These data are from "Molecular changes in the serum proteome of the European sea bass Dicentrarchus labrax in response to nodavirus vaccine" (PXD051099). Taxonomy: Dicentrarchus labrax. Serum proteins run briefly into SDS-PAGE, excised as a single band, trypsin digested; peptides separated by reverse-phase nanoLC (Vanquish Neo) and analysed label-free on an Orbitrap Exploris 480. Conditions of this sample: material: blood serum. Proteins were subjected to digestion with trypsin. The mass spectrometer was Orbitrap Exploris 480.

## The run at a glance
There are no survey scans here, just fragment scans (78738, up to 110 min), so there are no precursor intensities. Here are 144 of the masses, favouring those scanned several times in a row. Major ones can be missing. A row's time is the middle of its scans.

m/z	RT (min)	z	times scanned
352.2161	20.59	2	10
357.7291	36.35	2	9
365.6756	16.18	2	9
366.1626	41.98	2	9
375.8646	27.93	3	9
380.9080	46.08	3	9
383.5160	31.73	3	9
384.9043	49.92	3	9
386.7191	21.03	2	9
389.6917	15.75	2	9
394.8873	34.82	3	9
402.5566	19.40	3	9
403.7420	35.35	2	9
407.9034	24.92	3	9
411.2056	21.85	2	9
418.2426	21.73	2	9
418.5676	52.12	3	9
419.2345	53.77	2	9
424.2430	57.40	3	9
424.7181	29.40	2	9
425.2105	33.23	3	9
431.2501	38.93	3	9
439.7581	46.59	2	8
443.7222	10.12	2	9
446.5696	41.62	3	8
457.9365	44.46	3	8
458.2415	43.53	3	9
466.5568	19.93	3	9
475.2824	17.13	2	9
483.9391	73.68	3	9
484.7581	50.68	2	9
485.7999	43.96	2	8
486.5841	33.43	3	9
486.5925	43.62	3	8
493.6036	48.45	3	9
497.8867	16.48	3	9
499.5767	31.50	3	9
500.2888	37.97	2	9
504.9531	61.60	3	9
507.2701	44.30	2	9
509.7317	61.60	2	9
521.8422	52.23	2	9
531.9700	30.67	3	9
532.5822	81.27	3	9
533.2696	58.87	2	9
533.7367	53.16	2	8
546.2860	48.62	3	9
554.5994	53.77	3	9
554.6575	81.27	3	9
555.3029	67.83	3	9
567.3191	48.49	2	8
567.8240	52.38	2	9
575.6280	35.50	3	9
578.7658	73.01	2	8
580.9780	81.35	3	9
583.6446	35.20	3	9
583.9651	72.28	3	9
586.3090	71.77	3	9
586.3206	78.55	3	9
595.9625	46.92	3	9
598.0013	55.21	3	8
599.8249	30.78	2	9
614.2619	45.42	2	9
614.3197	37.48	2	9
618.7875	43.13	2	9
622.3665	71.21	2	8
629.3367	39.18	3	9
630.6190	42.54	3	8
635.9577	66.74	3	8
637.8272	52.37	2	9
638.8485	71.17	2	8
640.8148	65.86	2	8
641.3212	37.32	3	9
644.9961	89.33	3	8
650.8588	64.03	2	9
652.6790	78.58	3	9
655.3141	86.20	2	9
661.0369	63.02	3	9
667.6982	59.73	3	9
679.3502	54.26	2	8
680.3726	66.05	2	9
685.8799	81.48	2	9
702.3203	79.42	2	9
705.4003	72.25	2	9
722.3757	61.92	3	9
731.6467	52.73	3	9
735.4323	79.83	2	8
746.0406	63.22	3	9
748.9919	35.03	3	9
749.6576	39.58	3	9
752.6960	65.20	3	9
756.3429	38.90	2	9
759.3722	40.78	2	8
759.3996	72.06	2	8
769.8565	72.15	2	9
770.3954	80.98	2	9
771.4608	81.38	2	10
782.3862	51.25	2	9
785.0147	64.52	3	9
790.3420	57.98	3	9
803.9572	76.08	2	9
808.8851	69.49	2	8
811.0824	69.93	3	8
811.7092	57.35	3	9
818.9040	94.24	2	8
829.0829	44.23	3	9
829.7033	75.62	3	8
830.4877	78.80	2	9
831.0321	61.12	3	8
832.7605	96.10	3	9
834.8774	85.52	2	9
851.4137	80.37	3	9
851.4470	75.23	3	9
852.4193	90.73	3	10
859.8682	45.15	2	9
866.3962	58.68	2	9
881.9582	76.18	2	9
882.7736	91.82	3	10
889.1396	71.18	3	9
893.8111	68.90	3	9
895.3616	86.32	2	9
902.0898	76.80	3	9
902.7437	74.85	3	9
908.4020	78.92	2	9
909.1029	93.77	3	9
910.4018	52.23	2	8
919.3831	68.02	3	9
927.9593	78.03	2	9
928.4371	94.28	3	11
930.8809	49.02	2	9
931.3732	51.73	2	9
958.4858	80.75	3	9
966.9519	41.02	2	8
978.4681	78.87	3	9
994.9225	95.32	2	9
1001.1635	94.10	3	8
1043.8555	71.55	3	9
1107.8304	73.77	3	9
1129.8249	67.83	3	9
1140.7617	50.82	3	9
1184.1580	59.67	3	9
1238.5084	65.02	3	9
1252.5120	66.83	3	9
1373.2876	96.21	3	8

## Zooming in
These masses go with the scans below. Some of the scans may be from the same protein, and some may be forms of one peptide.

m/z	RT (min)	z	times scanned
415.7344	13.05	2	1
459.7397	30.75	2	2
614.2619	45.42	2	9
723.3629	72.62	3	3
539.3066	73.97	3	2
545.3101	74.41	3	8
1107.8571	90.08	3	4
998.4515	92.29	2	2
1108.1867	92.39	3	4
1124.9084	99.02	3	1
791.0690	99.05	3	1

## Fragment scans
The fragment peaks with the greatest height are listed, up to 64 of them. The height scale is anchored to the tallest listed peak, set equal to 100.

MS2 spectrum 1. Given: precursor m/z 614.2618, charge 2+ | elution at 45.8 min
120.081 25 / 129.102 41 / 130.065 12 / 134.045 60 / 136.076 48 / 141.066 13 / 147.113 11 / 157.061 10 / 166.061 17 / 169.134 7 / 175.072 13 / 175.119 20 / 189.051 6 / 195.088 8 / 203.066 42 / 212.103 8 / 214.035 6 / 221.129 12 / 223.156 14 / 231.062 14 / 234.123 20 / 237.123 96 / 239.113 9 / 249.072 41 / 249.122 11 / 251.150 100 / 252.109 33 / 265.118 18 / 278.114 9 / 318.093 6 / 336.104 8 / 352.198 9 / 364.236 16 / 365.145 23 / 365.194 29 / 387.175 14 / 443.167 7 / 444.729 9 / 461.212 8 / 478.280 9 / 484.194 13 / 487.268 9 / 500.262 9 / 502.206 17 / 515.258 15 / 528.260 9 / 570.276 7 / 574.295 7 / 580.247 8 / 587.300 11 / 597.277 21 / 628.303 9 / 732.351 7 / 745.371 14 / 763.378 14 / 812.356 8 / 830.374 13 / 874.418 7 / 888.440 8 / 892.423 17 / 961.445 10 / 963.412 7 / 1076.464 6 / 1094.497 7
Assigned peaks: 120.081 imm. F; 134.045 y1; 136.076 imm. Y; 231.062 y2-18; 237.123 a2; 249.072 y2; 265.118 b2; 318.093 y3-18; 336.104 y3; 352.198 internal LHT; 487.268 a4; 515.258 b4; 745.371 b6-18; 763.378 b6; 874.418 b7-18; 892.423 b7; 961.445 b8-18; 963.412 y8; 1076.464 b9-18
Candidates, best first:
  TYLHTFESDD: 0.99
Source protein: SMB domain-containing protein (A0A8C4NZ37)

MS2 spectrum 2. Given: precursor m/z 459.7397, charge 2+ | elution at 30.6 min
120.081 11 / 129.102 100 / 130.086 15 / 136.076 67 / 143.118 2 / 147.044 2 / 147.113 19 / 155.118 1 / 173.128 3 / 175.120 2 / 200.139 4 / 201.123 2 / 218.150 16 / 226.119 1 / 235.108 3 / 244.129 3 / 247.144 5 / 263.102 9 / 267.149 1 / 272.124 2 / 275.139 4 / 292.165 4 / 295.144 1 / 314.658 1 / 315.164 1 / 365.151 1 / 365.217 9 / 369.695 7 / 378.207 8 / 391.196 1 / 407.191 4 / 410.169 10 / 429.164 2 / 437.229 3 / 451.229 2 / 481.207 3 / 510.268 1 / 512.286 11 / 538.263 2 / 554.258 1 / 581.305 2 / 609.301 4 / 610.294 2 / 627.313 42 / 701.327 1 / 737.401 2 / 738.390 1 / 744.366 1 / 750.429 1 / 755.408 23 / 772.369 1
Assigned peaks: 120.081 imm. F; 129.102 y1-18; 130.086 y1-17; 136.076 imm. Y; 147.113 y1; 200.139 y2-18; 201.123 y2-17; 218.150 y2; 235.108 internal DF-28; 244.129 internal KD; 263.102 internal DF; 267.149 internal FF-28; 275.139 b2-17; 292.165 b2; 295.144 internal FF; 365.217 y3; 369.695 y6-17(2+); 378.207 y6(2+); 391.196 internal KDF; 407.191 b3; 410.169 internal DFF; 451.229 parent-17(2+); 481.207 internal DFFA; 512.286 y4; 538.263 internal KDFF; 554.258 b4; 609.301 y5-18; 627.313 y5; 701.327 b5; 737.401 y6-18; 744.366 a6; 755.408 y6; 772.369 b6
Candidates, best first:
  YKDFFAK: 0.99
Source protein: Parvalbumin (LOC127373137, A0A8C4HPY3)

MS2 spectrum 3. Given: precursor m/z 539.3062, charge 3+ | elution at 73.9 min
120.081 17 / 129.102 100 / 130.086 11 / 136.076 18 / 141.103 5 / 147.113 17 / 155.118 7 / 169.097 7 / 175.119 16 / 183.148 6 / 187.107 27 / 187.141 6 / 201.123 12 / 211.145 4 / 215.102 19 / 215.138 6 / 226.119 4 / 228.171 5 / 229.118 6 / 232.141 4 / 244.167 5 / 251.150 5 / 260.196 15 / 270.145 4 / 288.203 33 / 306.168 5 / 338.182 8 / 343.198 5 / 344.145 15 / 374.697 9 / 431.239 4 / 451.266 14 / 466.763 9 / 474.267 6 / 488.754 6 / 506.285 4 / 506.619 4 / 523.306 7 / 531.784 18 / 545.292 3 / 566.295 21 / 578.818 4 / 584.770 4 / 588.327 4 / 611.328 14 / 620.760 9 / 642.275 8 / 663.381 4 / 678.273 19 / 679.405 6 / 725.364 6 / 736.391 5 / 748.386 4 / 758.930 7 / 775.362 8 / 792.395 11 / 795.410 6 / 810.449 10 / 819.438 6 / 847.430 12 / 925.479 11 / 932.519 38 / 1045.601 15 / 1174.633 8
Assigned peaks: 136.076 imm. Y; 175.119 y1; 211.145 b2-17; 228.171 b2; 338.182 y2; 343.198 b3; 344.145 internal DVE; 451.266 y3; 466.763 y8(2+); 506.285 y13(3+); 506.619 y13(3+) 13C; 523.306 y9(2+); 566.295 y4; 578.818 y10-18(2+); 736.391 y6; 758.930 y13(2+); 819.438 y7; 932.519 y8; 1045.601 y9; 1174.633 y10
Candidates, best first:
  VKDVEILT[Dehydrated]GLDLYR: 0.90
Source protein: SMB domain-containing protein (A0A8C4NZ37)

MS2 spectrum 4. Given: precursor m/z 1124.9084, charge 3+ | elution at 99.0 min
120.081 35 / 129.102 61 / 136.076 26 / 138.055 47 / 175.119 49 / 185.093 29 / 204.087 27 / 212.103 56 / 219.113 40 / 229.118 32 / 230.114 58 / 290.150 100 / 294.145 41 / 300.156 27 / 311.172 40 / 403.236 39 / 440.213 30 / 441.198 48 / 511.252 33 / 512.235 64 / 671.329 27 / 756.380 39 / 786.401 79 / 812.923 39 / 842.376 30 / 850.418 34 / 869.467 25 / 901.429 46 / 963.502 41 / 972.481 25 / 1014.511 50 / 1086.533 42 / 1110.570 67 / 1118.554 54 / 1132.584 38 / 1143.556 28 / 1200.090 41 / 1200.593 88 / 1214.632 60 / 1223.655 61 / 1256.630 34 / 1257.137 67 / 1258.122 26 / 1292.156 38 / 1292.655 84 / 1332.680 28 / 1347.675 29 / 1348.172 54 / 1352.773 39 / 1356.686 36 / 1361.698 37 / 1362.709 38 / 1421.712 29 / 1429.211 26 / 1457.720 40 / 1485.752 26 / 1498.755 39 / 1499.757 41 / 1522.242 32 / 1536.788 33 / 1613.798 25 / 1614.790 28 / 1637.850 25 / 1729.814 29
Assigned peaks: 120.081 imm. F; 175.119 y1; 219.113 b2; 290.150 b3; 403.236 b4; 850.418 y8; 963.502 y9; 1110.570 y10; 1223.655 y11; 1429.211 y25(2+); 1485.752 y26(2+)
Candidates, best first:
  AFAIIDQDKSGFIEEDELKLFLQNFSAGAR: 0.90
Source protein: Parvalbumin (LOC127373137, A0A8C4HPY3)

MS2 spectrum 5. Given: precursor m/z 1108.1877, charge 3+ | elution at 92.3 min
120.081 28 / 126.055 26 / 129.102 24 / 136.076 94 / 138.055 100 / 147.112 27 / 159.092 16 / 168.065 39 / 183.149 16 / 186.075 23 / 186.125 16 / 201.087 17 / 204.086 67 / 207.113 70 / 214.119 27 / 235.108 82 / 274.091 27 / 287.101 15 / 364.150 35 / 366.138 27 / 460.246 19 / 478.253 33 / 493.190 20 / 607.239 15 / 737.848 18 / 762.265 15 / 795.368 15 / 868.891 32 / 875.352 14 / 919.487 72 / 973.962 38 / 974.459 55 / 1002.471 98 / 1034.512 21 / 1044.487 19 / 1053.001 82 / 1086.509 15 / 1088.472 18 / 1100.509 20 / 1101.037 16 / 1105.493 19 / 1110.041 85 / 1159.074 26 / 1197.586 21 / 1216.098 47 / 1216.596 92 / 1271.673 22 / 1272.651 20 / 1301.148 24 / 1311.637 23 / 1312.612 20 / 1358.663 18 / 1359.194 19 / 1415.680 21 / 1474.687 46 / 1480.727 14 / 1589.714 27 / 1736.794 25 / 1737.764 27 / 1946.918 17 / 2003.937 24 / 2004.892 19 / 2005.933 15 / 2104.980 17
Assigned peaks: 120.081 imm. F; 129.102 y1-18; 136.076 imm. Y; 147.112 y1; 186.125 internal NV-28; 201.087 internal AE; 207.113 a2; 214.119 internal NV; 235.108 b2; 287.101 internal NN[Deamidated]G; 364.150 b3; 460.246 y8(2+); 478.253 y4; 493.190 b4; 607.239 b5; 737.848 y12(2+); 762.265 b7-17; 795.368 y13(2+); 868.891 y14(2+); 875.352 b8-17; 919.487 y8; 973.962 y16(2+); 974.459 y16(2+) 13C; 1002.471 y17(2+); 1034.512 y9; 1044.487 y18-17(2+); 1053.001 y18(2+); 1088.472 b10-17; 1101.037 y19-17(2+); 1105.493 b10; 1159.074 y20(2+); 1197.586 y10; 1216.098 y21(2+); 1216.596 y21(2+) 13C; 1272.651 y22(2+); 1301.148 y23(2+); 1311.637 y11; 1358.663 y24(2+); 1415.680 y25(2+); 1474.687 y12; 1589.714 y13; 1736.794 y14; 1946.918 y16; 2003.937 y17; 2104.980 y18
Candidates, best first:
  YAEENN[Deamidated]GINVLTGPIFDYNYDGLRDTTEK: 0.98
Source protein: SMB domain-containing protein (A0A8C4NZ37)

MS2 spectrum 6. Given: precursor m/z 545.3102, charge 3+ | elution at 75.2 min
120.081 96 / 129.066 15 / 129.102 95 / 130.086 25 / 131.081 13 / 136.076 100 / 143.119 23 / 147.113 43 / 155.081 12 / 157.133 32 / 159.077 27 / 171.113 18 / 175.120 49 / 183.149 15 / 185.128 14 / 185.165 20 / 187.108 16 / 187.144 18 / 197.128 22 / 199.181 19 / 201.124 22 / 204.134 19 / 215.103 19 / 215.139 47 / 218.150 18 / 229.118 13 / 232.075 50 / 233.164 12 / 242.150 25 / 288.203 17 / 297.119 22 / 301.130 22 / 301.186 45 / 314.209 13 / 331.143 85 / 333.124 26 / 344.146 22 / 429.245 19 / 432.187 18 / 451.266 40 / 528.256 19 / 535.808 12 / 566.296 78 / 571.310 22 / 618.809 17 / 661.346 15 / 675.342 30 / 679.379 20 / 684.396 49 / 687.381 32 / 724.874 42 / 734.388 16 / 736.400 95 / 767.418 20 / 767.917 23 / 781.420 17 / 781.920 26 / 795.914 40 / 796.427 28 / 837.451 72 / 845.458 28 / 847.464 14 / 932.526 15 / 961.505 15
Against scan 3, this peptide measures about 18.01 Da heavier. Shared peaks include scan 3's y1, y3, y4 and y6. Shifted by that mass: that scan's y7 to 837.451.
Assigned peaks: 136.076 imm. Y; 175.120 y1; 344.146 internal DVE; 451.266 y3; 566.296 y4; 571.310 b5; 679.379 y5; 684.396 b6; 736.400 y6; 837.451 y7; 932.526 y8-18
Candidates, best first:
  VKDVEILTGLDLYR: 0.99
Source protein: SMB domain-containing protein (A0A8C4NZ37)

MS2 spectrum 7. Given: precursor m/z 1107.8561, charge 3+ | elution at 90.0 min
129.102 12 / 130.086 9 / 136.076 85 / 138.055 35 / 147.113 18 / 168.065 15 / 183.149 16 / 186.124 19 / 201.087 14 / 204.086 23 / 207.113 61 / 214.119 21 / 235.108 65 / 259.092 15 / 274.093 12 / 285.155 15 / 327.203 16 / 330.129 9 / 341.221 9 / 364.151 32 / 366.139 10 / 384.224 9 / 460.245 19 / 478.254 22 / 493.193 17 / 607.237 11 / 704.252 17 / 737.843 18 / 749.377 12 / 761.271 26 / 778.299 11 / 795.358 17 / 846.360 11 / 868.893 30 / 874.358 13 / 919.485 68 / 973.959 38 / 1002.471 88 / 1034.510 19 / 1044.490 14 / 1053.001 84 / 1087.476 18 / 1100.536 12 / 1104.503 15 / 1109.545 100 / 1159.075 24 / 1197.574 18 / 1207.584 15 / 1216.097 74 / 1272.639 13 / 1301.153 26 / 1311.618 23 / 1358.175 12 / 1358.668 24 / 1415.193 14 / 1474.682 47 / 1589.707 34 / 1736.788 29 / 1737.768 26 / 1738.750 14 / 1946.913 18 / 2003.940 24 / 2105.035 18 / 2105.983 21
Compared with scan 5, the neutral mass is about 0.99 Da lighter. Recurring here: that scan's y16(2+), y17, y17(2+), y18(2+), y20(2+), y21(2+), y22(2+) and y23(2+). Moved by the same mass, divided by the ion's charge: that scan's b10 to 1104.503, y24(2+) to 1358.175, y25(2+) to 1415.193.
Assigned peaks: 129.102 y1-18; 130.086 y1-17; 136.076 imm. Y; 147.113 y1; 186.124 internal NV-28; 201.087 internal AE; 207.113 a2; 214.119 internal NV; 235.108 b2; 259.092 internal EE; 285.155 internal NGI; 327.203 internal INV; 330.129 internal AEE; 364.151 b3; 384.224 internal GINV; 460.245 y8(2+); 478.254 y4; 493.193 b4; 607.237 b5; 704.252 b6-17; 737.843 y12(2+); 749.377 y6; 761.271 b7-17; 778.299 b7; 795.358 y13(2+); 868.893 y14(2+); 874.358 b8-17; 919.485 y8; 973.959 y16(2+); 1002.471 y17(2+); 1034.510 y9; 1044.490 y18-17(2+); 1053.001 y18(2+); 1087.476 b10-17; 1100.536 y19-18(2+); 1104.503 b10; 1109.545 y19(2+); 1159.075 y20(2+); 1197.574 y10; 1207.584 y21-17(2+); 1216.097 y21(2+); 1272.639 y22(2+); 1301.153 y23(2+); 1311.618 y11; 1358.175 y24(2+); 1358.668 y24(2+) 13C; 1415.193 y25(2+); 1474.682 y12; 1589.707 y13; 1736.788 y14; 1946.913 y16; 2003.940 y17
Candidates, best first:
  YAEENNGINVLTGPIFDYNYDGLRDTTEK: 0.99
Source protein: SMB domain-containing protein (A0A8C4NZ37)

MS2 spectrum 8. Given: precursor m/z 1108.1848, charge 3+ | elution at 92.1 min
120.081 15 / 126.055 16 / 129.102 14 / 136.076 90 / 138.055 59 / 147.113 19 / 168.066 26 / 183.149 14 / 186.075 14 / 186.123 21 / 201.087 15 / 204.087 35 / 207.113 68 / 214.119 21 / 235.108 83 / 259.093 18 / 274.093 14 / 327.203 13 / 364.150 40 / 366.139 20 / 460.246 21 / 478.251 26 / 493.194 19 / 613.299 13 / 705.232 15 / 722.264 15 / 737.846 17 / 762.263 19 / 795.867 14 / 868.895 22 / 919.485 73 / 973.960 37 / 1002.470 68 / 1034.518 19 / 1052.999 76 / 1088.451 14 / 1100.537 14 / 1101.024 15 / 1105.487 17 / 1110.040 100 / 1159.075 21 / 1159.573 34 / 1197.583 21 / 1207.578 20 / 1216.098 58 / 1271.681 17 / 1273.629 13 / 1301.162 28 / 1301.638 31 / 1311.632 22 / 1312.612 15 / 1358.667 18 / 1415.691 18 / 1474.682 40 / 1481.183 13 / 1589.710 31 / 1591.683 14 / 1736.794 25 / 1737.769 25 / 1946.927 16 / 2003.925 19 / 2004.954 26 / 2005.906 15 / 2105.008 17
The same precursor as scan 5 and at about the same time. The peaks in common include scan 5's y17(2+), y18, y18(2+), y20(2+), y21(2+), y23(2+), y24(2+) and y25(2+).
Assigned peaks: 120.081 imm. F; 129.102 y1-18; 136.076 imm. Y; 147.113 y1; 186.123 internal NV-28; 201.087 internal AE; 207.113 a2; 214.119 internal NV; 235.108 b2; 259.093 internal EE; 327.203 internal INV; 364.150 b3; 460.246 y8(2+); 478.251 y4; 493.194 b4; 705.232 b6-17; 722.264 b6; 737.846 y12(2+); 762.263 b7-17; 868.895 y14(2+); 919.485 y8; 973.960 y16(2+); 1002.470 y17(2+); 1034.518 y9; 1052.999 y18(2+); 1088.451 b10-17; 1100.537 y19-18(2+); 1101.024 y19-17(2+); 1105.487 b10; 1159.075 y20(2+); 1159.573 y20(2+) 13C; 1197.583 y10; 1207.578 y21-17(2+); 1216.098 y21(2+); 1301.162 y23(2+); 1311.632 y11; 1358.667 y24(2+); 1415.691 y25(2+); 1474.682 y12; 1589.710 y13; 1736.794 y14; 1946.927 y16; 2003.925 y17; 2105.008 y18
Candidates, best first:
  YAEENN[Deamidated]GINVLTGPIFDYNYDGLRDTTEK: 0.98
Source protein: SMB domain-containing protein (A0A8C4NZ37)

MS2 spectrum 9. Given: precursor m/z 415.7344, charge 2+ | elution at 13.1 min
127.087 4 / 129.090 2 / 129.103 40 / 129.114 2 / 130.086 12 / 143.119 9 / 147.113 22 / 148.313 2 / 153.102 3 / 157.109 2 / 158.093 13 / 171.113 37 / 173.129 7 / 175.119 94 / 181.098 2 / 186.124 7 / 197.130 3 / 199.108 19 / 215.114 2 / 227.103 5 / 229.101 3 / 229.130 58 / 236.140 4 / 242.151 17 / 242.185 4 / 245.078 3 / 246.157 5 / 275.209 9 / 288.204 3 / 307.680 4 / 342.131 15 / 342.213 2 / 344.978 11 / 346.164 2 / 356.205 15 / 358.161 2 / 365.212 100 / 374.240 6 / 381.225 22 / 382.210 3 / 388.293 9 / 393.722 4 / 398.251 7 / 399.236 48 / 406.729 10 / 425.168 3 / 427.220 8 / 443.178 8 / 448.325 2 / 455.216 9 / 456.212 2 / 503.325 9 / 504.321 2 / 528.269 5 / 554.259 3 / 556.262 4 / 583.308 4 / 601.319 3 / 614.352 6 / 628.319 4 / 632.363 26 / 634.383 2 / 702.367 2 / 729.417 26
Assigned peaks: 129.103 y1-18; 130.086 y1-17; 147.113 y1; 171.113 a2; 181.098 b2-18; 199.108 b2; 227.103 internal PE; 245.078 internal ED; 275.209 y2; 307.680 y5-18(2+); 342.131 internal PED; 356.205 y6-18(2+); 358.161 internal EDI; 365.212 y6(2+); 388.293 y3; 406.729 parent-18(2+); 425.168 b4-18; 443.178 b4; 455.216 internal PEDI; 503.325 y4; 528.269 a5; 556.262 b5; 583.308 internal PEDIK; 614.352 y5-18; 632.363 y5; 729.417 y6
Candidates, best first:
  TPEDIKK: 0.99
Source protein: Parvalbumin (LOC127373137, A0A8C4HPY3)

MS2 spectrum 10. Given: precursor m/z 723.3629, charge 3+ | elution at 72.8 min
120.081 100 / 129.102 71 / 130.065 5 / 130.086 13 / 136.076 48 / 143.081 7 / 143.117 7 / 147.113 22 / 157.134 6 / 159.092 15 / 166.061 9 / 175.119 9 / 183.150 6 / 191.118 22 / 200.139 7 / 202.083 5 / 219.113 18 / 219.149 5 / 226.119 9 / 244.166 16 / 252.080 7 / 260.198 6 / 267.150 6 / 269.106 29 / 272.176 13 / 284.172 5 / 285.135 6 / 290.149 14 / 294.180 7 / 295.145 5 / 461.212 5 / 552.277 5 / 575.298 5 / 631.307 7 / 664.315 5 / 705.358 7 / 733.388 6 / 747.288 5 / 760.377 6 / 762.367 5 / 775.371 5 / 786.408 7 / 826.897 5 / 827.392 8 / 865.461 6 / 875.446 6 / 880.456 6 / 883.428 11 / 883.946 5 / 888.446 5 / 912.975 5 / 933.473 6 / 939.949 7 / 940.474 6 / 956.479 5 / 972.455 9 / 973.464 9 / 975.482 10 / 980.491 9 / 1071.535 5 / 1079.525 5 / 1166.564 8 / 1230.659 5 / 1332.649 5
Compared with scan 4, this peptide measures about 1204.64 Da lighter. Shared peaks include that scan's b2 and b3. Moved by the same mass, divided by the ion's charge: scan 4's y25(2+) to 826.897 (y14(2+) here), y26(2+) to 883.428 (y15(2+) here).
Assigned peaks: 120.081 imm. F; 129.102 y1-18; 130.086 y1-17; 147.113 y1; 191.118 a2; 219.113 b2; 260.198 y2; 290.149 b3; 760.377 y13-18(2+); 826.897 y14(2+); 827.392 y14(2+) 13C; 875.446 y7; 883.428 y15(2+); 975.482 y17(2+); 1071.535 b10-18; 1079.525 y9; 1166.564 y10
Candidates, best first:
  AFAIIDQDKSGFIEEDELK: 0.99
Source protein: Parvalbumin (LOC127373137, A0A8C4HPY3)

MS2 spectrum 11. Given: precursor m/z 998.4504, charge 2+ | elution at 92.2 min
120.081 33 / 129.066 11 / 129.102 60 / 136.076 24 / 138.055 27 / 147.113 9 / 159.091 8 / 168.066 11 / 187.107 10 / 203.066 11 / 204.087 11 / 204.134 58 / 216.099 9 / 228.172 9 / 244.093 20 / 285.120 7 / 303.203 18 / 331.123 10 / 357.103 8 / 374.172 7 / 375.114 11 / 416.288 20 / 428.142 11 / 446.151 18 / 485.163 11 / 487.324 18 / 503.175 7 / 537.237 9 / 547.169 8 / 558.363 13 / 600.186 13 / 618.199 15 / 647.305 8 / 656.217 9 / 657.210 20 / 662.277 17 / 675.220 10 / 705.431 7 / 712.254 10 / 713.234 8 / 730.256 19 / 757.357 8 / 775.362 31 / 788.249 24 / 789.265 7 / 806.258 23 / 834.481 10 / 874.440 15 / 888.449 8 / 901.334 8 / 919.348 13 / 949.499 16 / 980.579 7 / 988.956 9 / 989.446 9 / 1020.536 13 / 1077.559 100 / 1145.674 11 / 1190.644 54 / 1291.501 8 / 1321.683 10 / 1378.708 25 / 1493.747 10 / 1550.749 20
Assigned peaks: 120.081 imm. F; 129.066 b2; 187.107 y2-17; 203.066 internal DS; 204.134 y2; 216.099 a3; 228.172 internal VK; 244.093 b3; 303.203 y3; 331.123 b4; 375.114 internal GDSD; 416.288 y4; 428.142 b5-18; 446.151 b5; 485.163 b6-18; 487.324 y5; 503.175 b6; 558.363 y6; 600.186 b7-18; 618.199 b7; 657.210 b8-18; 675.220 b8; 705.431 y7; 788.249 b9-18; 806.258 b9; 834.481 y8; 901.334 b10-18; 919.348 b10; 949.499 y9; 989.446 parent-18(2+); 1020.536 y10; 1077.559 y11; 1190.644 y12; 1321.683 y13; 1378.708 y14; 1493.747 y15; 1550.749 y16
Candidates, best first:
  AGDSDGDGMIGADEFAALVKG: 0.99
Source protein: Parvalbumin (LOC127373137, A0A8C4HPY3)

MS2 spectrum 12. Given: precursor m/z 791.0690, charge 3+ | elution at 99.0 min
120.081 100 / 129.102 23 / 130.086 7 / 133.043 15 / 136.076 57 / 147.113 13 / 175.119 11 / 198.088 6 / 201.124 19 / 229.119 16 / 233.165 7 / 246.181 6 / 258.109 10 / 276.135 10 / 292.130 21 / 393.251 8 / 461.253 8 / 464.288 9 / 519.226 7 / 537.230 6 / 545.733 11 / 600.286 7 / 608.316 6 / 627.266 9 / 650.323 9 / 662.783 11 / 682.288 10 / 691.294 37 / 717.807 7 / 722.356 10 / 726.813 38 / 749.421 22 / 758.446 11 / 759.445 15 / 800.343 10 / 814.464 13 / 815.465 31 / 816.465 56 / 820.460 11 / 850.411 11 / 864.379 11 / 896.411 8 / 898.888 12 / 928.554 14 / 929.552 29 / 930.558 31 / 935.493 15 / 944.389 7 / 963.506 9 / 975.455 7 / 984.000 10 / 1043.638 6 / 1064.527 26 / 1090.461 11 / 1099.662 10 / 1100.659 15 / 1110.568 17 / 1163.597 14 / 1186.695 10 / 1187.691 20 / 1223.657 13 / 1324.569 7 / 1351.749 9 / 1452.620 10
Compared with scan 4, the neutral mass is about 1001.52 Da lighter. The peaks in common include that scan's y1, y8, y9, y10 and y11.
Assigned peaks: 120.081 imm. F; 175.119 y1; 292.130 b3; 461.253 y5; 608.316 y6; 722.356 y7; 850.411 y8; 963.506 y9; 984.000 y17(2+); 1110.568 y10; 1223.657 y11; 1351.749 y12
Candidates, best first:
  SGFIEEDELKLFLQNFSAGAR: 0.99
Source protein: Parvalbumin (LOC127373137, A0A8C4HPY3)

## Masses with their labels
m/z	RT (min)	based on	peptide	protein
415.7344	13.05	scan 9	TPEDIKK	Parvalbumin (A0A8C4HPY3)
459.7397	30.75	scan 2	YKDFFAK	Parvalbumin (A0A8C4HPY3)
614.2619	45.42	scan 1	TYLHTFESDD	SMB domain-containing protein (A0A8C4NZ37)
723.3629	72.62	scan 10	AFAIIDQDKSGFIEEDELK	Parvalbumin (A0A8C4HPY3)
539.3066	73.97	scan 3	VKDVEILT[Dehydrated]GLDLYR	SMB domain-containing protein (A0A8C4NZ37)
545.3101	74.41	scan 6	VKDVEILTGLDLYR	SMB domain-containing protein (A0A8C4NZ37)
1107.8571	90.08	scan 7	YAEENNGINVLTGPIFDYNYDGLRDTTEK	SMB domain-containing protein (A0A8C4NZ37)
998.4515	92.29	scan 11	AGDSDGDGMIGADEFAALVKG	Parvalbumin (A0A8C4HPY3)
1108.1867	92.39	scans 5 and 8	YAEENN[Deamidated]GINVLTGPIFDYNYDGLRDTTEK	SMB domain-containing protein (A0A8C4NZ37)
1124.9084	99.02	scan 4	AFAIIDQDKSGFIEEDELKLFLQNFSAGAR	Parvalbumin (A0A8C4HPY3)
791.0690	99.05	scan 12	SGFIEEDELKLFLQNFSAGAR	Parvalbumin (A0A8C4HPY3)

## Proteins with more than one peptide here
- Scans 1, 3, 5, 6, 7 and 8: 3 peptides of SMB domain-containing protein (A0A8C4NZ37). These scans cover residues 802-830, 904-917 and 931-940 of its 940 residues.
- Scans 2, 4, 9, 10, 11 and 12: 6 peptides of Parvalbumin (LOC127373137, A0A8C4HPY3). These scans cover residues 27-33, 40-76 and 89-109 of its 109 residues.